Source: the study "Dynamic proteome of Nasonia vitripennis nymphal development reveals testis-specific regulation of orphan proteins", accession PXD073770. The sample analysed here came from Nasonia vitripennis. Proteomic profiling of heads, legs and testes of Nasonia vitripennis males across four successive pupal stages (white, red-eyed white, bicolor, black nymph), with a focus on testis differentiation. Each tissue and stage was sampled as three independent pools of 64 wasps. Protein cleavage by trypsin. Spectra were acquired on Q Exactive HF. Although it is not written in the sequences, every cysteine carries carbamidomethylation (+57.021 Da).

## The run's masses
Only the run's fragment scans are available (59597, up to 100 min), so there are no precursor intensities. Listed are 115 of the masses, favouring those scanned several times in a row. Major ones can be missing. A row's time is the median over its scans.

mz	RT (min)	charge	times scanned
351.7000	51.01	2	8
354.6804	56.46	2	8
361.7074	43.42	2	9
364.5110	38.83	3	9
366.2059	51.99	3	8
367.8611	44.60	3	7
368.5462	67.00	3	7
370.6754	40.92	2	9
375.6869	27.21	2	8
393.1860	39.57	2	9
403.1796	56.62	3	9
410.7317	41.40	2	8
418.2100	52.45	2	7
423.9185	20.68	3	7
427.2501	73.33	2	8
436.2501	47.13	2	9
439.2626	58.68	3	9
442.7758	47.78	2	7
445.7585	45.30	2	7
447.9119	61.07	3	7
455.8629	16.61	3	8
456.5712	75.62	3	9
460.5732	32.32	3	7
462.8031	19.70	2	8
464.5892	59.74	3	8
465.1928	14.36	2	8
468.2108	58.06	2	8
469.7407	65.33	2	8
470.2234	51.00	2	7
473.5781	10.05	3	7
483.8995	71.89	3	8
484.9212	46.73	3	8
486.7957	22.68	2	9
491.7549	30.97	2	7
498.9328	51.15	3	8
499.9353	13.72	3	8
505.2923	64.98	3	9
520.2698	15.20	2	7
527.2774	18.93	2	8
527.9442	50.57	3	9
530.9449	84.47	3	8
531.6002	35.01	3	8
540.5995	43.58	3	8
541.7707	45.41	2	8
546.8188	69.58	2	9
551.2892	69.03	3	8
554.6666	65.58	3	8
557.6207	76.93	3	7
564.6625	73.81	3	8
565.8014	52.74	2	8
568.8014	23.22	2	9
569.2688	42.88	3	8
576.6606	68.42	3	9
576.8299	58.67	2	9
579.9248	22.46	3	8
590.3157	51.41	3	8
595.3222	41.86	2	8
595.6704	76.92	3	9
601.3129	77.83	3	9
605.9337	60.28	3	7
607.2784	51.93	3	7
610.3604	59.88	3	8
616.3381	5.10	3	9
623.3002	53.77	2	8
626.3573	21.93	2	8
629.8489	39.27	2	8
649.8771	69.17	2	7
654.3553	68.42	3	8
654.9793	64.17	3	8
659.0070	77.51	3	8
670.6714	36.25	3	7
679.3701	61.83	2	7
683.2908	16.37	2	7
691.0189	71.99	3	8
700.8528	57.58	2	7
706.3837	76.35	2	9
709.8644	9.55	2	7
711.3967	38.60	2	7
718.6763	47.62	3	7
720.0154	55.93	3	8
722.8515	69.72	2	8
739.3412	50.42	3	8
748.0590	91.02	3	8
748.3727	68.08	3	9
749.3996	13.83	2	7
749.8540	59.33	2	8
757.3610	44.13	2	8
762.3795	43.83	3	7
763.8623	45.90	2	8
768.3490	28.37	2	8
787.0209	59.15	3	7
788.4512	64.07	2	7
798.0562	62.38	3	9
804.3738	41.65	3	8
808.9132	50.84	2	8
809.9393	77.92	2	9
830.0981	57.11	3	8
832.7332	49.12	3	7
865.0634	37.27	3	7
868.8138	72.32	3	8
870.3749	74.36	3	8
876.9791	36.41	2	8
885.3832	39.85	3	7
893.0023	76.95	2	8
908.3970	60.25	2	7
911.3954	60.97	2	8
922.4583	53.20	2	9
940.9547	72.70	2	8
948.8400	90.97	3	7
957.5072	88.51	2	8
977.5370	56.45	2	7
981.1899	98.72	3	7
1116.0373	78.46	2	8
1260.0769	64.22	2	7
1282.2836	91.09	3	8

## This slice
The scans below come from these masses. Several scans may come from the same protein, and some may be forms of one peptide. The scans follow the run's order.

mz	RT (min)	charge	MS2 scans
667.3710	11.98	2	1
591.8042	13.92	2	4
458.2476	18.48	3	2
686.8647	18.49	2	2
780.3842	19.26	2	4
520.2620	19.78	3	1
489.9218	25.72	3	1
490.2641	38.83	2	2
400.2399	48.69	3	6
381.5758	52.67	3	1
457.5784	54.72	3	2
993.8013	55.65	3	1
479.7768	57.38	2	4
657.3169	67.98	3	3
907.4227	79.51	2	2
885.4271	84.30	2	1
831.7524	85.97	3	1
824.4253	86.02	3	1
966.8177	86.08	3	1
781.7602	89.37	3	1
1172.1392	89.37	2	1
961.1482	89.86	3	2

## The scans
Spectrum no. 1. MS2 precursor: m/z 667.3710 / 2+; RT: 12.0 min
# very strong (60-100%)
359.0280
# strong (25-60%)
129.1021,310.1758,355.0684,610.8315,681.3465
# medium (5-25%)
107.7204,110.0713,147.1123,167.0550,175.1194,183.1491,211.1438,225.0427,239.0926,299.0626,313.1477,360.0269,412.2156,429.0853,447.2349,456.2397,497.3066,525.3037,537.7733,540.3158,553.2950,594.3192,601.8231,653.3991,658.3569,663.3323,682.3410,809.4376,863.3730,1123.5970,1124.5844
Sequences that fit:
1) LPTNVKPHHYK - 99%
Peaks accounted for: {"y1": 147.1123, "y2": 310.1758, "y3": 447.2349, "y5": 681.3465, "y6": 809.4376, "y9": 1123.5970, "y10(2+)": 610.8315, "b2": 211.1438, "b5": 525.3037, "b6": 653.3991, "b10(2+)": 594.3192, "y1-H2O": 129.1021, "y9-H2O(2+)": 553.2950, "y10-H2O(2+)": 601.8231, "a2": 183.1491, "a5": 497.3066, "internal PTN": 313.1477, "internal PTNV": 412.2156, "internal PTNVK": 540.3158, "immonium H": 110.0713}

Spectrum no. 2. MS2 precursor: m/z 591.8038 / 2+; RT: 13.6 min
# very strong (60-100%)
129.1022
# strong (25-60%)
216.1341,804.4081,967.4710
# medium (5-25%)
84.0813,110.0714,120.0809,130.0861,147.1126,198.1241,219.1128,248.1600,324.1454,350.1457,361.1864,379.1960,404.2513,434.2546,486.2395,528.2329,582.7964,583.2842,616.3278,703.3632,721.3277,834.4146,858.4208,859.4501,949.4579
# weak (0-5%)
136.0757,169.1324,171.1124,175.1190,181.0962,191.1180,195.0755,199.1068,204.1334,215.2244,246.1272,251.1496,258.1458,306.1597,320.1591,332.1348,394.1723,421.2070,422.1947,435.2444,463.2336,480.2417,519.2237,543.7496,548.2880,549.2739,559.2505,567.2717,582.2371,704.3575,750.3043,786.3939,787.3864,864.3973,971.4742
Sequences that fit:
1) SKYTSPDGTVK - 99%
Peaks accounted for: {"y1": 147.1126, "y4": 404.2513, "y6": 616.3278, "y7": 703.3632, "y8": 804.4081, "y9": 967.4710, "y10(2+)": 548.2880, "b2": 216.1341, "b3": 379.1960, "b4": 480.2417, "b5": 567.2717, "y1-H2O": 129.1022, "y1-NH3": 130.0861, "y8-H2O": 786.3939, "y8-NH3": 787.3864, "y9-H2O": 949.4579, "b2-H2O": 198.1241, "b2-NH3": 199.1068, "b3-H2O": 361.1864, "b5-H2O": 549.2739, "precursor-H2O(2+)": 582.7964, "precursor-NH3(2+)": 583.2842, "internal GTV": 258.1458, "immonium K-NH3": 84.0813, "immonium Y": 136.0757}

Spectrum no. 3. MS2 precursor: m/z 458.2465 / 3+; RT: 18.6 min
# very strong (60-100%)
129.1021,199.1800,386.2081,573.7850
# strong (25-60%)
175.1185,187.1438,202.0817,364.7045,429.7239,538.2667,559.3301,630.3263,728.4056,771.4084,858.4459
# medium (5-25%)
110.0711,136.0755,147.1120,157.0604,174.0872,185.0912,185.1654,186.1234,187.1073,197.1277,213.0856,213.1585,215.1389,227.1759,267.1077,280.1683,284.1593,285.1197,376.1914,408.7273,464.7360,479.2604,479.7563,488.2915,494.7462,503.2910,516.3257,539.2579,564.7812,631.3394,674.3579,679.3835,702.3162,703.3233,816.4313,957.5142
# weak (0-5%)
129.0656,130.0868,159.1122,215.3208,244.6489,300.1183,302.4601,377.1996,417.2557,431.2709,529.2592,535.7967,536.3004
Sequences that fit:
1) NSTIVSPDAGGAKR - 99%
Peaks accounted for: {"y1": 175.1185, "y4": 431.2709, "y5": 488.2915, "y5(2+)": 244.6489, "y6": 559.3301, "y6(2+)": 280.1683, "y7": 674.3579, "y8": 771.4084, "y8(2+)": 386.2081, "y9": 858.4459, "y9(2+)": 429.7239, "y10": 957.5142, "y10(2+)": 479.2604, "y11(2+)": 535.7967, "b2": 202.0817, "y8-H2O(2+)": 377.1996, "b3-H2O": 285.1197, "a2": 174.0872, "internal VSP": 284.1593, "internal SPD": 300.1183, "y11(2+) iso1": 536.3004}

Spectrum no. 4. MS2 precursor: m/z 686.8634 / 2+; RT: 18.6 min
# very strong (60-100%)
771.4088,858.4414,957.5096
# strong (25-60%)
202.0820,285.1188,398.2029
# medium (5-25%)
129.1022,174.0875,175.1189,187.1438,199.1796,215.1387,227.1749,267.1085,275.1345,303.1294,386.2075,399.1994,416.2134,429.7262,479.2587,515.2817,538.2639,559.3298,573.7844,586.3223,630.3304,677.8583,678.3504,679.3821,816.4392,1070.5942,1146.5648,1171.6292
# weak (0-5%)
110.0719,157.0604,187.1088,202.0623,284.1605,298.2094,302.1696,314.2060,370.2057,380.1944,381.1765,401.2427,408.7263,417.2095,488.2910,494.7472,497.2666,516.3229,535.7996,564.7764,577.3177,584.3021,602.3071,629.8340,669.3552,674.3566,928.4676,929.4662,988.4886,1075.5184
The same neutral mass as scan 3, in a different charge state and at about the same time. Recurring here: that scan's y7, y8, y8(2+), y9, y9(2+), y10, y10(2+) and y11(2+).
Sequences that fit:
1) NSTIVSPDAGGAKR - 99%
Peaks accounted for: {"y1": 175.1189, "y5": 488.2910, "y6": 559.3298, "y7": 674.3566, "y8": 771.4088, "y8(2+)": 386.2075, "y9": 858.4414, "y9(2+)": 429.7262, "y10": 957.5096, "y10(2+)": 479.2587, "y11": 1070.5942, "y11(2+)": 535.7996, "y12(2+)": 586.3223, "y13(2+)": 629.8340, "b2": 202.0820, "b3": 303.1294, "b4": 416.2134, "b5": 515.2817, "b6": 602.3071, "y12-H2O(2+)": 577.3177, "b3-H2O": 285.1188, "b4-H2O": 398.2029, "b5-H2O": 497.2666, "b6-H2O": 584.3021, "a2": 174.0875, "a3": 275.1345, "precursor-H2O(2+)": 677.8583, "precursor-NH3(2+)": 678.3504, "internal VS": 187.1088, "internal TI-CO": 187.1438, "internal TI": 215.1387, "internal VSP": 284.1605, "internal STI": 302.1696, "internal TIV": 314.2060}

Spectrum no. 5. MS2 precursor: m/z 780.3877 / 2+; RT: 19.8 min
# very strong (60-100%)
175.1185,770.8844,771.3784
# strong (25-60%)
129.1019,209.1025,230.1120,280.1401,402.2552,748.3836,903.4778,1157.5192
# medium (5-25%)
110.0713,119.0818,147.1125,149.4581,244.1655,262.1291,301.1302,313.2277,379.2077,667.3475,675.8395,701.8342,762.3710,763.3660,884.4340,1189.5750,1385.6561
Sequences that fit:
1) HAAVTQFEASDARR via the M+1 peak - 85%
Peaks accounted for: {"y1": 175.1185, "y3": 402.2552, "y12(2+)": 675.8395, "b2": 209.1025, "b3": 280.1401, "b4": 379.2077, "b11": 1157.5192, "b3-H2O": 262.1291, "precursor-H2O(2+)": 770.8844, "precursor-NH3(2+)": 771.3784, "internal TQ": 230.1120, "immonium H": 110.0713}

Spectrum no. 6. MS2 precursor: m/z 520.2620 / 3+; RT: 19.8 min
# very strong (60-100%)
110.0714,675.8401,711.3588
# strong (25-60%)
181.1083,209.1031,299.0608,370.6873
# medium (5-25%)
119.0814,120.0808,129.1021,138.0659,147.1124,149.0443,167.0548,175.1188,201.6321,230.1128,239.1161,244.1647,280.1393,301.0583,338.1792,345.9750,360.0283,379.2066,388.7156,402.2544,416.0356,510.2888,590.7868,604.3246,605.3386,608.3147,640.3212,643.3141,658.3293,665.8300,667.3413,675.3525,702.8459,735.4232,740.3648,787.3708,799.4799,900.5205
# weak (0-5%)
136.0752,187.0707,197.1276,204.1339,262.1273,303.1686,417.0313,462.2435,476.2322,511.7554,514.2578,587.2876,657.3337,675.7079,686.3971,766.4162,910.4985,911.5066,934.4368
Sequences that fit:
1) HAAVTQFEASDARR - 99%
Peaks accounted for: {"y1": 175.1188, "y3": 402.2544, "y3(2+)": 201.6321, "y6": 675.3525, "y6(2+)": 338.1792, "y8(2+)": 476.2322, "y10(2+)": 590.7868, "y11(2+)": 640.3212, "y12(2+)": 675.8401, "y13(2+)": 711.3588, "b2": 209.1031, "b3": 280.1393, "b4": 379.2066, "b6": 608.3147, "y5-NH3": 587.2876, "y6-NH3": 658.3293, "y7-NH3": 787.3708, "y8-NH3": 934.4368, "y13-NH3(2+)": 702.8459, "b3-H2O": 262.1273, "b5-H2O": 462.2435, "a2": 181.1083, "precursor-H2O(3+)": 514.2578, "internal DA": 187.0707, "internal TQ": 230.1128, "immonium H": 110.0714, "immonium F": 120.0808}

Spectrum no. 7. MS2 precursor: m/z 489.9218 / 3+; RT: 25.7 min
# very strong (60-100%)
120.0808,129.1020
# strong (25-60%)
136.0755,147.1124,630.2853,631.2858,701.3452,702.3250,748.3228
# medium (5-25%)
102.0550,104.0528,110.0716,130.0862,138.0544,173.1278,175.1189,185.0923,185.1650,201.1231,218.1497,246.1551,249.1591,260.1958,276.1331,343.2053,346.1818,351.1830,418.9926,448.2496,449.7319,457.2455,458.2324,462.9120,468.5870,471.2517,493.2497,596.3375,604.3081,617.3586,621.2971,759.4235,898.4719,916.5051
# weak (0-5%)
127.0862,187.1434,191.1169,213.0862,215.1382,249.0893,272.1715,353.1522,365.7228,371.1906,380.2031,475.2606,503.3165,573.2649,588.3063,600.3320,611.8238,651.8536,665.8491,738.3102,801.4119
Sequences that fit:
1) M[Oxidation]EFKGEINDKLK - 99%
Peaks accounted for: {"y1": 147.1124, "y2": 260.1958, "y4": 503.3165, "y5": 617.3586, "y6(2+)": 365.7228, "y8": 916.5051, "y10(2+)": 596.3375, "b6": 738.3102, "y1-H2O": 129.1020, "y1-NH3": 130.0862, "y5-NH3": 600.3320, "y11-H2O(2+)": 651.8536, "b2-CH4SO": 213.0862, "a2": 249.0893, "precursor-CH4SO(3+)": 468.5870, "internal INDK": 471.2517, "immonium E": 102.0550, "immonium M": 104.0528, "immonium F": 120.0808}

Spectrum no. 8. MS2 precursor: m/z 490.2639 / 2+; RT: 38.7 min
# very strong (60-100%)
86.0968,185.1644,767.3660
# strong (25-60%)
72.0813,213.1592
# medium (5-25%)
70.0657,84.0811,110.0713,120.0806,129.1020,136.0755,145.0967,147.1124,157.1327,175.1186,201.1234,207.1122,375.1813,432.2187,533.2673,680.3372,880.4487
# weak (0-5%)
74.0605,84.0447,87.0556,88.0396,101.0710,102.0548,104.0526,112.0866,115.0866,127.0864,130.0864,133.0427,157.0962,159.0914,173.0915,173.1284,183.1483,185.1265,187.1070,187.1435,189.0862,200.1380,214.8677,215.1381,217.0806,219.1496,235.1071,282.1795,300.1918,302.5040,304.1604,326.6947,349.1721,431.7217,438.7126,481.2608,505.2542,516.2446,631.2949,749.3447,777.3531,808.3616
Sequences that fit:
1) VLSFTQER - 99%
Peaks accounted for: {"y1": 175.1186, "y2": 304.1604, "y3": 432.2187, "y4": 533.2673, "y5": 680.3372, "y6": 767.3660, "y7": 880.4487, "b2": 213.1592, "b3": 300.1918, "y4-NH3": 516.2446, "y6-H2O(2+)": 375.1813, "y7-H2O(2+)": 431.7217, "b3-H2O": 282.1795, "a2": 185.1644, "precursor-H2O(2+)": 481.2608, "internal LS-CO": 173.1284, "internal LS": 201.1234, "internal SF-CO": 207.1122, "internal SF": 235.1071, "immonium V": 72.0813, "immonium T": 74.0605, "immonium E-H2O": 84.0447, "immonium L/I": 86.0968, "immonium Q": 101.0710, "immonium E": 102.0548, "immonium R-NH3": 112.0866, "immonium F": 120.0806}

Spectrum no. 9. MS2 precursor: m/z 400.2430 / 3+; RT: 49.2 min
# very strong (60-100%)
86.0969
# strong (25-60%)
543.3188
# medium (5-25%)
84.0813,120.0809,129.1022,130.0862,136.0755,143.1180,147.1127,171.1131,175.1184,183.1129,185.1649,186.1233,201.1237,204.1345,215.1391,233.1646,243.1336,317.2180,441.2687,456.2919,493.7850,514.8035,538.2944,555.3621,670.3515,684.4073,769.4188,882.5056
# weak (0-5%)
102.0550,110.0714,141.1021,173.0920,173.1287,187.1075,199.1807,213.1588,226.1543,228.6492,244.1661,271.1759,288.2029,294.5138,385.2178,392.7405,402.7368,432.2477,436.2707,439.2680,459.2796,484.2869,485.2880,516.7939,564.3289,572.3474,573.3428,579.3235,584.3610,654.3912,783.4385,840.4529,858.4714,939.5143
Sequences that fit:
1) IVDRLGIDIGK - 99%
Peaks accounted for: {"y1": 147.1127, "y2": 204.1345, "y3": 317.2180, "y4": 432.2477, "y8(2+)": 436.2707, "y9(2+)": 493.7850, "y10(2+)": 543.3188, "b2": 213.1588, "b4": 484.2869, "b6": 654.3912, "b8": 882.5056, "y1-H2O": 129.1022, "y1-NH3": 130.0862, "y2-H2O": 186.1233, "y2-NH3": 187.1075, "a2": 185.1649, "a4": 456.2919, "internal LG-CO": 143.1180, "internal LG": 171.1131, "internal DRL": 385.2178, "immonium K-NH3": 84.0813, "immonium L/I": 86.0969}

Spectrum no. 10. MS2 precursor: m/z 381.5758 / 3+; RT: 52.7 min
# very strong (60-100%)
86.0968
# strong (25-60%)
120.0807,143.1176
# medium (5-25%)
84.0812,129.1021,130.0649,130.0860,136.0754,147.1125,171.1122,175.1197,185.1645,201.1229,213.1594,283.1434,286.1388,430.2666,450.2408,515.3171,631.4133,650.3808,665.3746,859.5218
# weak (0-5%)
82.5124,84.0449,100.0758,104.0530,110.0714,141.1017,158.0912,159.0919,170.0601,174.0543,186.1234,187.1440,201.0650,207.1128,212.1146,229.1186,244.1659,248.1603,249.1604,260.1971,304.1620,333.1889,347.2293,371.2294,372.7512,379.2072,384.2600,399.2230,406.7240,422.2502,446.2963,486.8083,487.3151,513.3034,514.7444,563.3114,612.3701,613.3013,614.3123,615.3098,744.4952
Sequences that fit:
1) LGIDIGKVVTK - 99%
Peaks accounted for: {"y1": 147.1125, "y2": 248.1603, "y3": 347.2293, "y4": 446.2963, "y6": 631.4133, "y7": 744.4952, "y7(2+)": 372.7512, "y8": 859.5218, "y8(2+)": 430.2666, "y9(2+)": 486.8083, "y10(2+)": 515.3171, "b2": 171.1122, "b4": 399.2230, "y1-H2O": 129.1021, "y1-NH3": 130.0860, "a2": 143.1176, "a4": 371.2294, "internal GK": 186.1234, "internal VT": 201.1229, "internal ID": 229.1186, "internal GID": 286.1388, "internal GKVV": 384.2600, "immonium K-NH3": 84.0812, "immonium L/I": 86.0968}

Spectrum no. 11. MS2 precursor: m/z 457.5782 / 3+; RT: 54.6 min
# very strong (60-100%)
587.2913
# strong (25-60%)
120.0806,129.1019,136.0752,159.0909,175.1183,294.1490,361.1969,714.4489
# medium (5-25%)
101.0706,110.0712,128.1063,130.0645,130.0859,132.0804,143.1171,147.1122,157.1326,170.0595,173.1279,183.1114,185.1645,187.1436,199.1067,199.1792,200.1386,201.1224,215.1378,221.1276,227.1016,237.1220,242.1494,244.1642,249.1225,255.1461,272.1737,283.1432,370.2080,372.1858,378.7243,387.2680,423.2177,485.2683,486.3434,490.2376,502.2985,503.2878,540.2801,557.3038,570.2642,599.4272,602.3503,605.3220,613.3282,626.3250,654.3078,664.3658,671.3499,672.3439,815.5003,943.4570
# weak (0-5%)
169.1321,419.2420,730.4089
Sequences that fit:
1) WIKENIPEWR - 99%
Peaks accounted for: {"y1": 175.1183, "y2": 361.1969, "y3": 490.2376, "y4": 587.2913, "y4(2+)": 294.1490, "y7": 943.4570, "b4": 557.3038, "b5": 671.3499, "y4-NH3": 570.2642, "b4-NH3": 540.2801, "a2": 272.1737, "internal KEN": 372.1858, "internal IKEN": 485.2683, "immonium W": 159.0909}

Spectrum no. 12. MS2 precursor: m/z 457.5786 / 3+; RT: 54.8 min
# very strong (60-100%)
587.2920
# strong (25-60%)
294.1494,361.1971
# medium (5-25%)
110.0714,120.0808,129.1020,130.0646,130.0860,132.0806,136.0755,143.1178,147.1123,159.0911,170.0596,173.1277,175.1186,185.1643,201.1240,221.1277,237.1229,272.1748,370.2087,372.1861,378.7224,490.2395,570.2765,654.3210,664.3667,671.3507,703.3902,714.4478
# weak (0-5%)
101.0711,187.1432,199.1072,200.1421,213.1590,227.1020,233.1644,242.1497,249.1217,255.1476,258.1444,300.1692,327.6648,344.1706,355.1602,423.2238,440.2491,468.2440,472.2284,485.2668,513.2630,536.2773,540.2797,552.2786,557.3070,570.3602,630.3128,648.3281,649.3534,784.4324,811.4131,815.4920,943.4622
Same precursor as scan 11 and at about the same time. The peaks in common include that scan's b4, b5, y1, y2, y3, y4, y4(2+) and y7.
Sequences that fit:
1) WIKENIPEWR - 99%
Peaks accounted for: {"y1": 175.1186, "y2": 361.1971, "y3": 490.2395, "y4": 587.2920, "y4(2+)": 294.1494, "y7": 943.4622, "y8(2+)": 536.2773, "b2": 300.1692, "b4": 557.3070, "b5": 671.3507, "b6": 784.4324, "y2-NH3": 344.1706, "y3-H2O": 472.2284, "b4-NH3": 540.2797, "b5-NH3": 654.3210, "b5-NH3(2+)": 327.6648, "a2": 272.1748, "internal PE-CO": 199.1072, "internal PE": 227.1020, "internal KE": 258.1444, "internal KEN": 372.1861, "internal IKEN": 485.2668, "immonium W": 159.0911}

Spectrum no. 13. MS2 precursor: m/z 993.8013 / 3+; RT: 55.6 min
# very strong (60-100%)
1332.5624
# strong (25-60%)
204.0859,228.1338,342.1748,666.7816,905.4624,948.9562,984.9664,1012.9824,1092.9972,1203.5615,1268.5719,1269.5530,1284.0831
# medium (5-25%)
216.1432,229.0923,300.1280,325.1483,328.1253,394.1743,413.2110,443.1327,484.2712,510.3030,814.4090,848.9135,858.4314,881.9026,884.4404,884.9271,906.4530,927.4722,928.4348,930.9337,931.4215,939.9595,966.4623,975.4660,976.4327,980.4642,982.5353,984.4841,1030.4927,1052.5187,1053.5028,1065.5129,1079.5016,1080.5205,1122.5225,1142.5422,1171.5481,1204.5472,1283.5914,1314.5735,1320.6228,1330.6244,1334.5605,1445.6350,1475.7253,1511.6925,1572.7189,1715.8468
Sequences that fit:
1) INNACFEAVVVTNTIPQDAHM[Oxidation]KDCSK via the M+1 peak - 80%
2) INNACFEAVVVTNTIP[Oxidation]QDAHMKDCSK via the M+1 peak - 10%
Peaks accounted for (top candidate): {"y3": 394.1743, "y11": 1332.5624, "y11(2+)": 666.7816, "y12": 1445.6350, "y16(2+)": 930.9337, "y17(2+)": 980.4642, "y19(2+)": 1065.5129, "y21(2+)": 1203.5615, "y22(2+)": 1283.5914, "b2": 228.1338, "b3": 342.1748, "b4": 413.2110, "b21(2+)": 1171.5481, "y11-CH4SO": 1268.5719, "y11-H2O": 1314.5735, "b3-NH3": 325.1483, "b23-H2O(2+)": 1284.0831, "internal NNA": 300.1280}

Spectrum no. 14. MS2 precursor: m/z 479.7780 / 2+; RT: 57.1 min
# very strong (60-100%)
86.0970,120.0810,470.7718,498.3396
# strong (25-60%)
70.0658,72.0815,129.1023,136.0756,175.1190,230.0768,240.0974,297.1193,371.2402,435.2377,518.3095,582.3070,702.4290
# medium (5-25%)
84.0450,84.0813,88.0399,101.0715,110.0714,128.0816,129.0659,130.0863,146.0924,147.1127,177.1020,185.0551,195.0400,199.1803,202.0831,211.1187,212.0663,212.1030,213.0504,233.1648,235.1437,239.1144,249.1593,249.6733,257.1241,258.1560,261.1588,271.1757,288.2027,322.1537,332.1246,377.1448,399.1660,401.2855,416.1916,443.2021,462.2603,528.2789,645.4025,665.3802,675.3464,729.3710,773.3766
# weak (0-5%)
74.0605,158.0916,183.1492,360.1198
Sequences that fit:
1) QQGFPLLR - 99%
Peaks accounted for: {"y1": 175.1190, "y2": 288.2027, "y3": 401.2855, "y4": 498.3396, "y4(2+)": 249.6733, "y5": 645.4025, "y6": 702.4290, "b2": 257.1241, "y1-NH3": 158.0916, "y2-NH3": 271.1757, "b2-H2O": 239.1144, "b2-NH3": 240.0974, "b3-NH3": 297.1193, "b4-H2O": 443.2021, "a1": 101.0715, "precursor-H2O(2+)": 470.7718, "immonium P": 70.0658, "immonium Q-NH3": 84.0450, "immonium L/I": 86.0970, "immonium F": 120.0810}

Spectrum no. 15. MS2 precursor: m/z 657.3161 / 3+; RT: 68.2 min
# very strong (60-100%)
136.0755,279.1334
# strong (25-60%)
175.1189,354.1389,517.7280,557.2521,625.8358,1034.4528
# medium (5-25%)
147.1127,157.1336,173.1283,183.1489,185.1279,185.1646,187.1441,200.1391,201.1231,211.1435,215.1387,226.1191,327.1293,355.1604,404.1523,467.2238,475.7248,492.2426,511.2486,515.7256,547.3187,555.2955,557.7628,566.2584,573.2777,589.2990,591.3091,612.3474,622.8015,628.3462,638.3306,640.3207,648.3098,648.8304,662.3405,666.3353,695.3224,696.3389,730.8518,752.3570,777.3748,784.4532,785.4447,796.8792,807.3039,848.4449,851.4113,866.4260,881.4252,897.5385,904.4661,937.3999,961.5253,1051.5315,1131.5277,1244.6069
Sequences that fit:
1) RTHNGESVSYLFSNVPY - 90%
Peaks accounted for: {"y2": 279.1334, "y4": 492.2426, "b6": 695.3224, "b8": 881.4252, "b10": 1131.5277, "b10(2+)": 566.2584, "b11": 1244.6069, "b11(2+)": 622.8015, "b12(2+)": 696.3389, "b14(2+)": 796.8792, "b9-H2O(2+)": 475.7248, "b10-H2O(2+)": 557.2521, "b13-H2O(2+)": 730.8518, "immonium Y": 136.0755}
Probable second peptide in the scan: AIPGSTVFYPCDAVSTER, 3+, precursor 657.32. Ions: y1 175.1189, b2 185.1279, y5 591.3091, y7 777.3748, y8 937.3999, y9 1034.4528

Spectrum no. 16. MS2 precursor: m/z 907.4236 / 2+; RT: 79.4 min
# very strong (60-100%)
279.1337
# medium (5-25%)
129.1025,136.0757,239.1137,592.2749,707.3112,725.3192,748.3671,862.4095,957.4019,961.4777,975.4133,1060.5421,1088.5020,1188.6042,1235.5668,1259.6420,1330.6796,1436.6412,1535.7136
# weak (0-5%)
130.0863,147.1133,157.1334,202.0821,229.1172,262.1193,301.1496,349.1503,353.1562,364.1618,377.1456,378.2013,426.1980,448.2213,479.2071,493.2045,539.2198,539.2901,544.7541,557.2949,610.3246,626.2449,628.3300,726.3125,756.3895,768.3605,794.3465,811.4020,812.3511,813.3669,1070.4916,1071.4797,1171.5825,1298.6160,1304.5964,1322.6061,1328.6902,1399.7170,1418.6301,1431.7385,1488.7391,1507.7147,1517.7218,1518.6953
Against scan 15, this peptide measures about 156.09 Da lighter. The peaks in common include scan 15's y2. Moved by the same mass, divided by the ion's charge: scan 15's b6 to 539.2198 (b5 here), b8 to 725.3192 (b7 here), b10 to 975.4133 (b9 here), b11 to 1088.5020 (b10 here), b11(2+) to 544.7541 (b10(2+) here).
Sequences that fit:
1) THNGESVSYLFSNVPY - 99%
Peaks accounted for: {"y2": 279.1337, "y3": 378.2013, "b2": 239.1137, "b3": 353.1562, "b5": 539.2198, "b7": 725.3192, "b8": 812.3511, "b9": 975.4133, "b10": 1088.5020, "b10(2+)": 544.7541, "b11": 1235.5668, "b12": 1322.6061, "b13": 1436.6412, "b14": 1535.7136, "b14(2+)": 768.3605, "b7-H2O": 707.3112, "b8-H2O": 794.3465, "b9-H2O": 957.4019, "b9-H2O(2+)": 479.2071, "b10-H2O": 1070.4916, "b10-NH3": 1071.4797, "b12-H2O": 1304.5964, "b13-H2O": 1418.6301, "b14-NH3": 1518.6953, "a14": 1507.7147, "internal SN": 202.0821, "internal SNV": 301.1496, "internal FSN": 349.1503, "internal FSNV": 448.2213, "immonium Y": 136.0757}

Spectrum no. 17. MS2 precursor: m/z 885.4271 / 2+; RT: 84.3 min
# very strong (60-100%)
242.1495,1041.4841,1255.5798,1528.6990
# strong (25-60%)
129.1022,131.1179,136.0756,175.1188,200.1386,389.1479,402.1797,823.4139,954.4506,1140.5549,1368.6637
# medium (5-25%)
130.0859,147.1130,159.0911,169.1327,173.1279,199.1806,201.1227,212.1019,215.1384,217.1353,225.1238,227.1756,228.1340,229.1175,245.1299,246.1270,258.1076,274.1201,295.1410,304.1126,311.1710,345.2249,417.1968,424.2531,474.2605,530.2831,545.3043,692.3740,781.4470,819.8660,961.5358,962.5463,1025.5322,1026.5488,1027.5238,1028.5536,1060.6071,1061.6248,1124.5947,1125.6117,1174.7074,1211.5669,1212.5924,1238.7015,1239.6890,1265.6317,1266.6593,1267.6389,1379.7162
Sequences that fit:
1) IQCIDVSMMFAEAVR - 99%
Peaks accounted for: {"y1": 175.1188, "y3": 345.2249, "y5": 545.3043, "y6": 692.3740, "y7": 823.4139, "y8": 954.4506, "y9": 1041.4841, "y10": 1140.5549, "y11": 1255.5798, "y12": 1368.6637, "y13": 1528.6990, "b2": 242.1495, "b3": 402.1797, "y14-H2O(2+)": 819.8660, "b2-NH3": 225.1238, "internal ID-CO": 201.1227, "internal ID": 229.1175, "internal CI-CO": 246.1270, "internal CI": 274.1201, "internal CID": 389.1479}

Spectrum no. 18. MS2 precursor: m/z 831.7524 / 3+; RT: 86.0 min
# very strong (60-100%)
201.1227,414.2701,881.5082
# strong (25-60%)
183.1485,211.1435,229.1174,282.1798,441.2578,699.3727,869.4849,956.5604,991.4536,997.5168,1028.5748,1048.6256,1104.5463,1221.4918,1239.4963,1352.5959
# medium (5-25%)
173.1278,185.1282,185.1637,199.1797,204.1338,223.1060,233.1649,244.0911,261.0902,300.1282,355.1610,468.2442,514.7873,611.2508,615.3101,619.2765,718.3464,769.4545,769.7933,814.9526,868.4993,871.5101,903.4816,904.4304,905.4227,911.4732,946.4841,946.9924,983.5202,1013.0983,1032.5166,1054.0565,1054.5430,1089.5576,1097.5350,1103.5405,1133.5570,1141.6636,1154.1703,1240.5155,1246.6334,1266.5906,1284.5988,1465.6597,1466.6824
Sequences that fit:
1) DIATNAENETASIIFPEQLPLGK and a sodium ion in place of a proton (+21.982 Da), position not fixed by the fragments - 40%
Peaks accounted for: {"y2": 204.1338, "y4": 414.2701, "y8": 881.5082, "y8(2+)": 441.2578, "y9": 1028.5748, "y9(2+)": 514.7873, "y10": 1141.6636, "y20(2+)": 1097.5350, "b2": 229.1174, "b12": 1239.4963, "b13": 1352.5959, "b14": 1465.6597, "b12-H2O": 1221.4918, "a2": 201.1227, "internal PEQ": 355.1610, "internal PEQL": 468.2442}

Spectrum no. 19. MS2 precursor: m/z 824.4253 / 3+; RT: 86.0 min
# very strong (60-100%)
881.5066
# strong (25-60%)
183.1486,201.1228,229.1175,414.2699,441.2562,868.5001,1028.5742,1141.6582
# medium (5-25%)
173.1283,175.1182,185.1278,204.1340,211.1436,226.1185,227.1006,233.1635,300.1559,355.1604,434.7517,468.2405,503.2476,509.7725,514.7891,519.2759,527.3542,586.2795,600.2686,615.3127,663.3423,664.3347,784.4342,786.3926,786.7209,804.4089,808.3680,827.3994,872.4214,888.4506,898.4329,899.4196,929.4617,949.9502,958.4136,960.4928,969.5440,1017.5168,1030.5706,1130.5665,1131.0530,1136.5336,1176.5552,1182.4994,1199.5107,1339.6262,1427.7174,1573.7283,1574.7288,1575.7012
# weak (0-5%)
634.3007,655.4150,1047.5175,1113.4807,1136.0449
Sequences that fit:
1) DIATNAENETASIIFPEQLPLGK - 99%
Peaks accounted for: {"y2": 204.1340, "y4": 414.2699, "y5": 527.3542, "y6": 655.4150, "y8": 881.5066, "y8(2+)": 441.2562, "y9": 1028.5742, "y9(2+)": 514.7891, "y10": 1141.6582, "b2": 229.1175, "b3": 300.1559, "b6": 586.2795, "b9": 958.4136, "b12-H2O": 1199.5107, "b15-NH3": 1573.7283, "a2": 201.1228, "internal LP-CO": 183.1486, "internal IA": 185.1278, "internal LP": 211.1436, "internal PE": 227.1006, "internal PEQ": 355.1604, "internal PEQL": 468.2405, "b15-NH3 iso1": 1574.7288}

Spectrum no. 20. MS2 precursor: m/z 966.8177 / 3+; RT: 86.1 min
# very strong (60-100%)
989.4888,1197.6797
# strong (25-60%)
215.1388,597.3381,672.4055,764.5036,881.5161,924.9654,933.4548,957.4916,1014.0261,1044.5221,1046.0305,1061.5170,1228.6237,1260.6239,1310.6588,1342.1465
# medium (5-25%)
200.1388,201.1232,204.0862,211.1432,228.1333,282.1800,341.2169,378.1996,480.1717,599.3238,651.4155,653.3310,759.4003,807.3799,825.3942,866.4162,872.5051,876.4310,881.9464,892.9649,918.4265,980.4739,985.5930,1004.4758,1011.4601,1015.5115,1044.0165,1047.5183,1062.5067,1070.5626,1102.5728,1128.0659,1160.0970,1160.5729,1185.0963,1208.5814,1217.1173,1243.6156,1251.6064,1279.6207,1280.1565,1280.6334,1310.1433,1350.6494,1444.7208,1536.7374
Sequences that fit:
1) TLYSNDLLESFM[Oxidation]SAIRDQSLPPLDR via the M+1 peak - 90%
Peaks accounted for: {"y5": 597.3381, "y16(2+)": 924.9654, "y17(2+)": 989.4888, "y18(2+)": 1046.0305, "y19(2+)": 1102.5728, "y20(2+)": 1160.0970, "y21(2+)": 1217.1173, "y22(2+)": 1260.6239, "y23(2+)": 1342.1465, "b2": 215.1388, "b3": 378.1996, "b7": 807.3799, "y16-CH4SO(2+)": 892.9649, "y17-CH4SO(2+)": 957.4916, "y17-H2O(2+)": 980.4739, "y18-CH4SO(2+)": 1014.0261, "y21-NH3(2+)": 1208.5814, "y22-CH4SO(2+)": 1228.6237, "y22-H2O(2+)": 1251.6064, "internal YSND": 480.1717}

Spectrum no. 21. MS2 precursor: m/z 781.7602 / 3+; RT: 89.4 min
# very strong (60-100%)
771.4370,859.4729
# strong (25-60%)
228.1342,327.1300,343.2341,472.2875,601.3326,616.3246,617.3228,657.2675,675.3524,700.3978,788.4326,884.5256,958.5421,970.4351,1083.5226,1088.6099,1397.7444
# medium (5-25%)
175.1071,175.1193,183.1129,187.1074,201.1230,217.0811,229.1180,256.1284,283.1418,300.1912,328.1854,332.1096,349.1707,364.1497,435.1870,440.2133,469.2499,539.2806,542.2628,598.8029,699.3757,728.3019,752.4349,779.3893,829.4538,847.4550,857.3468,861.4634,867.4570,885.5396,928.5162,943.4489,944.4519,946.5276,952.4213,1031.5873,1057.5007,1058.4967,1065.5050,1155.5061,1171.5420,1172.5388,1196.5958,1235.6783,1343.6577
Sequences that fit:
1) ATFDISLVVPNDLVALSNMPVK - 90%
Peaks accounted for: {"y3": 343.2341, "y6": 675.3524, "y7": 788.4326, "y8": 859.4729, "y9": 958.5421, "y13": 1397.7444, "y13(2+)": 699.3757, "b4": 435.1870, "b8": 847.4550, "b9": 946.5276, "b9-H2O": 928.5162, "internal SLV": 300.1912, "internal PND": 327.1300, "internal DLV": 328.1854, "internal TFD": 364.1497, "internal PNDL": 440.2133, "internal PNDLV": 539.2806}

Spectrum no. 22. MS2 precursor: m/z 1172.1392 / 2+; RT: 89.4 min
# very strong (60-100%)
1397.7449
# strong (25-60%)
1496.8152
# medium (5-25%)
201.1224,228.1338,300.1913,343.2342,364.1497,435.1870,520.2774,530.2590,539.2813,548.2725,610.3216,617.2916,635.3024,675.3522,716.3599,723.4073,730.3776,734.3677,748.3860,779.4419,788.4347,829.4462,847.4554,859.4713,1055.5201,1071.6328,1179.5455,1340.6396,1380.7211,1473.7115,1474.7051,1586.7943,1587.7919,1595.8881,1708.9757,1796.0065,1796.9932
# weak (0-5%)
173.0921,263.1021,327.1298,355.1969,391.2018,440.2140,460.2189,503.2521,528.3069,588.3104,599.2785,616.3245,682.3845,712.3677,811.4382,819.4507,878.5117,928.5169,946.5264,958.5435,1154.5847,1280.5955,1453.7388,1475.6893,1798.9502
The same neutral mass as scan 21, in a different charge state and at about the same time. Shared peaks include scan 21's b8, b9, y3, y6, y7, y8, y9 and y13.
Sequences that fit:
1) ATFDISLVVPNDLVALSNMPVK - 99%
Peaks accounted for: {"y3": 343.2342, "y6": 675.3522, "y7": 788.4347, "y8": 859.4713, "y9": 958.5435, "y10": 1071.6328, "y13": 1397.7449, "y14": 1496.8152, "y15": 1595.8881, "y16": 1708.9757, "y17": 1796.0065, "b2": 173.0921, "b4": 435.1870, "b5": 548.2725, "b6": 635.3024, "b7": 748.3860, "b8": 847.4554, "b9": 946.5264, "y13-NH3": 1380.7211, "b5-H2O": 530.2590, "b6-H2O": 617.2916, "b7-H2O": 730.3776, "b8-H2O": 829.4462, "b9-H2O": 928.5169, "a5": 520.2774, "internal IS": 201.1224, "internal FD": 263.1021, "internal SLV": 300.1913, "internal PND": 327.1298, "internal TFD": 364.1497, "internal PNDL": 440.2140, "internal PNDLV": 539.2813, "internal PNDLVA": 610.3216}

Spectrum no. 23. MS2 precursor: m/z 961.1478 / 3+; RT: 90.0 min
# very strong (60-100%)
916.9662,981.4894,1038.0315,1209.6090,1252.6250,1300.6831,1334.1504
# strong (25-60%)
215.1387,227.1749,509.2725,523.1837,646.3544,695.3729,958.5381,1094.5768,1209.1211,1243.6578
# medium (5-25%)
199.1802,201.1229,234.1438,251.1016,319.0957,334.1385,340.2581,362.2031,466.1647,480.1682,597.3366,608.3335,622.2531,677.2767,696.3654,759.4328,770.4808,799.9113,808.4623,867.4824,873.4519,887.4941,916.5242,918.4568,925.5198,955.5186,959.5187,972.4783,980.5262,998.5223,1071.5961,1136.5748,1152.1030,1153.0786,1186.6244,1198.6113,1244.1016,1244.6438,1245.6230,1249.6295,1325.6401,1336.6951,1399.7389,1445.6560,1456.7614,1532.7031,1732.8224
Sequences that fit:
1) TLYSNDLLESFMSAIRDQSLPPLDR - 99%
Peaks accounted for: {"y5": 597.3366, "y8": 925.5198, "y14(2+)": 799.9113, "y15(2+)": 873.4519, "y16(2+)": 916.9662, "y17(2+)": 981.4894, "y18(2+)": 1038.0315, "y19(2+)": 1094.5768, "y20(2+)": 1152.1030, "y21(2+)": 1209.1211, "y22(2+)": 1252.6250, "y23(2+)": 1334.1504, "b2": 215.1387, "y11-H2O(2+)": 646.3544, "y17-H2O(2+)": 972.4783, "y22-NH3(2+)": 1244.1016, "y23-NH3(2+)": 1325.6401, "b6-NH3": 677.2767, "internal LL-CO": 199.1802, "internal SL": 201.1229, "internal LL": 227.1749, "internal YS": 251.1016, "internal YSND": 480.1682}

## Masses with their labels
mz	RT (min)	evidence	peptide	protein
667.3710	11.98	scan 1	LPTNVKPHHYK	Aminopeptidase (A0A7M7H8G4)
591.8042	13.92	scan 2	SKYTSPDGTVK	Aminopeptidase (A0A7M7H8G4)
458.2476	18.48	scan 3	NSTIVSPDAGGAKR	ribose-phosphate diphosphokinase (A0A7M7IR62)
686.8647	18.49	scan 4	NSTIVSPDAGGAKR	ribose-phosphate diphosphokinase (A0A7M7IR62)
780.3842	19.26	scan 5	HAAVTQFEASDARR via the M+1 peak	Aminopeptidase (A0A7M7H8G4)
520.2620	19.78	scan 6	HAAVTQFEASDARR	Aminopeptidase (A0A7M7H8G4)
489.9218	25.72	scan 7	M[Oxidation]EFKGEINDKLK	Aminopeptidase (A0A7M7H8G4)
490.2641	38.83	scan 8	VLSFTQER	Aminopeptidase (A0A7M7H8G4)
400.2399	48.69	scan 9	IVDRLGIDIGK	ribose-phosphate diphosphokinase (A0A7M7IR62)
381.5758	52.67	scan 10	LGIDIGKVVTK	ribose-phosphate diphosphokinase (A0A7M7IR62)
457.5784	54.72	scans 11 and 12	WIKENIPEWR	ribose-phosphate diphosphokinase (A0A7M7IR62)
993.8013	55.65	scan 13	INNACFEAVVVTNTIPQDAHM[Oxidation]KDCSK via the M+1 peak (site uncertain)	ribose-phosphate diphosphokinase (A0A7M7IR62)
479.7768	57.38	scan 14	QQGFPLLR	Aminopeptidase (A0A7M7H8G4)
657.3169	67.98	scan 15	RTHNGESVSYLFSNVPY	ribose-phosphate diphosphokinase (A0A7M7IR62)
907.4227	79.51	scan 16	THNGESVSYLFSNVPY	ribose-phosphate diphosphokinase (A0A7M7IR62)
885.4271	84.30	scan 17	IQCIDVSMMFAEAVR	ribose-phosphate diphosphokinase (A0A7M7IR62)
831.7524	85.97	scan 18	DIATNAENETASIIFPEQLPLGK + a sodium ion in place of a proton (+21.982 Da) (site open) (only a guess)	Aminopeptidase (A0A7M7H8G4), if the peptide is right
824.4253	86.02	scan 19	DIATNAENETASIIFPEQLPLGK	Aminopeptidase (A0A7M7H8G4)
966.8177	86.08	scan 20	TLYSNDLLESFM[Oxidation]SAIRDQSLPPLDR via the M+1 peak	Aminopeptidase (A0A7M7H8G4)
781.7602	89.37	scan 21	ATFDISLVVPNDLVALSNMPVK	Aminopeptidase (A0A7M7H8G4)
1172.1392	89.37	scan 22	ATFDISLVVPNDLVALSNMPVK	Aminopeptidase (A0A7M7H8G4)
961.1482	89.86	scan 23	TLYSNDLLESFMSAIRDQSLPPLDR	Aminopeptidase (A0A7M7H8G4)

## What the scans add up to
- Scans 1, 2, 5, 6, 7, 8, 14, 19, 20, 21, 22 and 23: 9 peptides of Aminopeptidase (A0A7M7H8G4). These scans cover residues 131-141, 196-218, 224-235, 240-264, 276-297, 576-583, 596-603 and 668-692 of its 989 residues. Scan 18 may belong here too.
- Scans 3, 4, 9, 10, 11, 12, 13, 15, 16 and 17: 8 peptides of ribose-phosphate diphosphokinase (A0A7M7IR62). These scans cover residues 77-91, 237-260 and 344-401 of its 401 residues.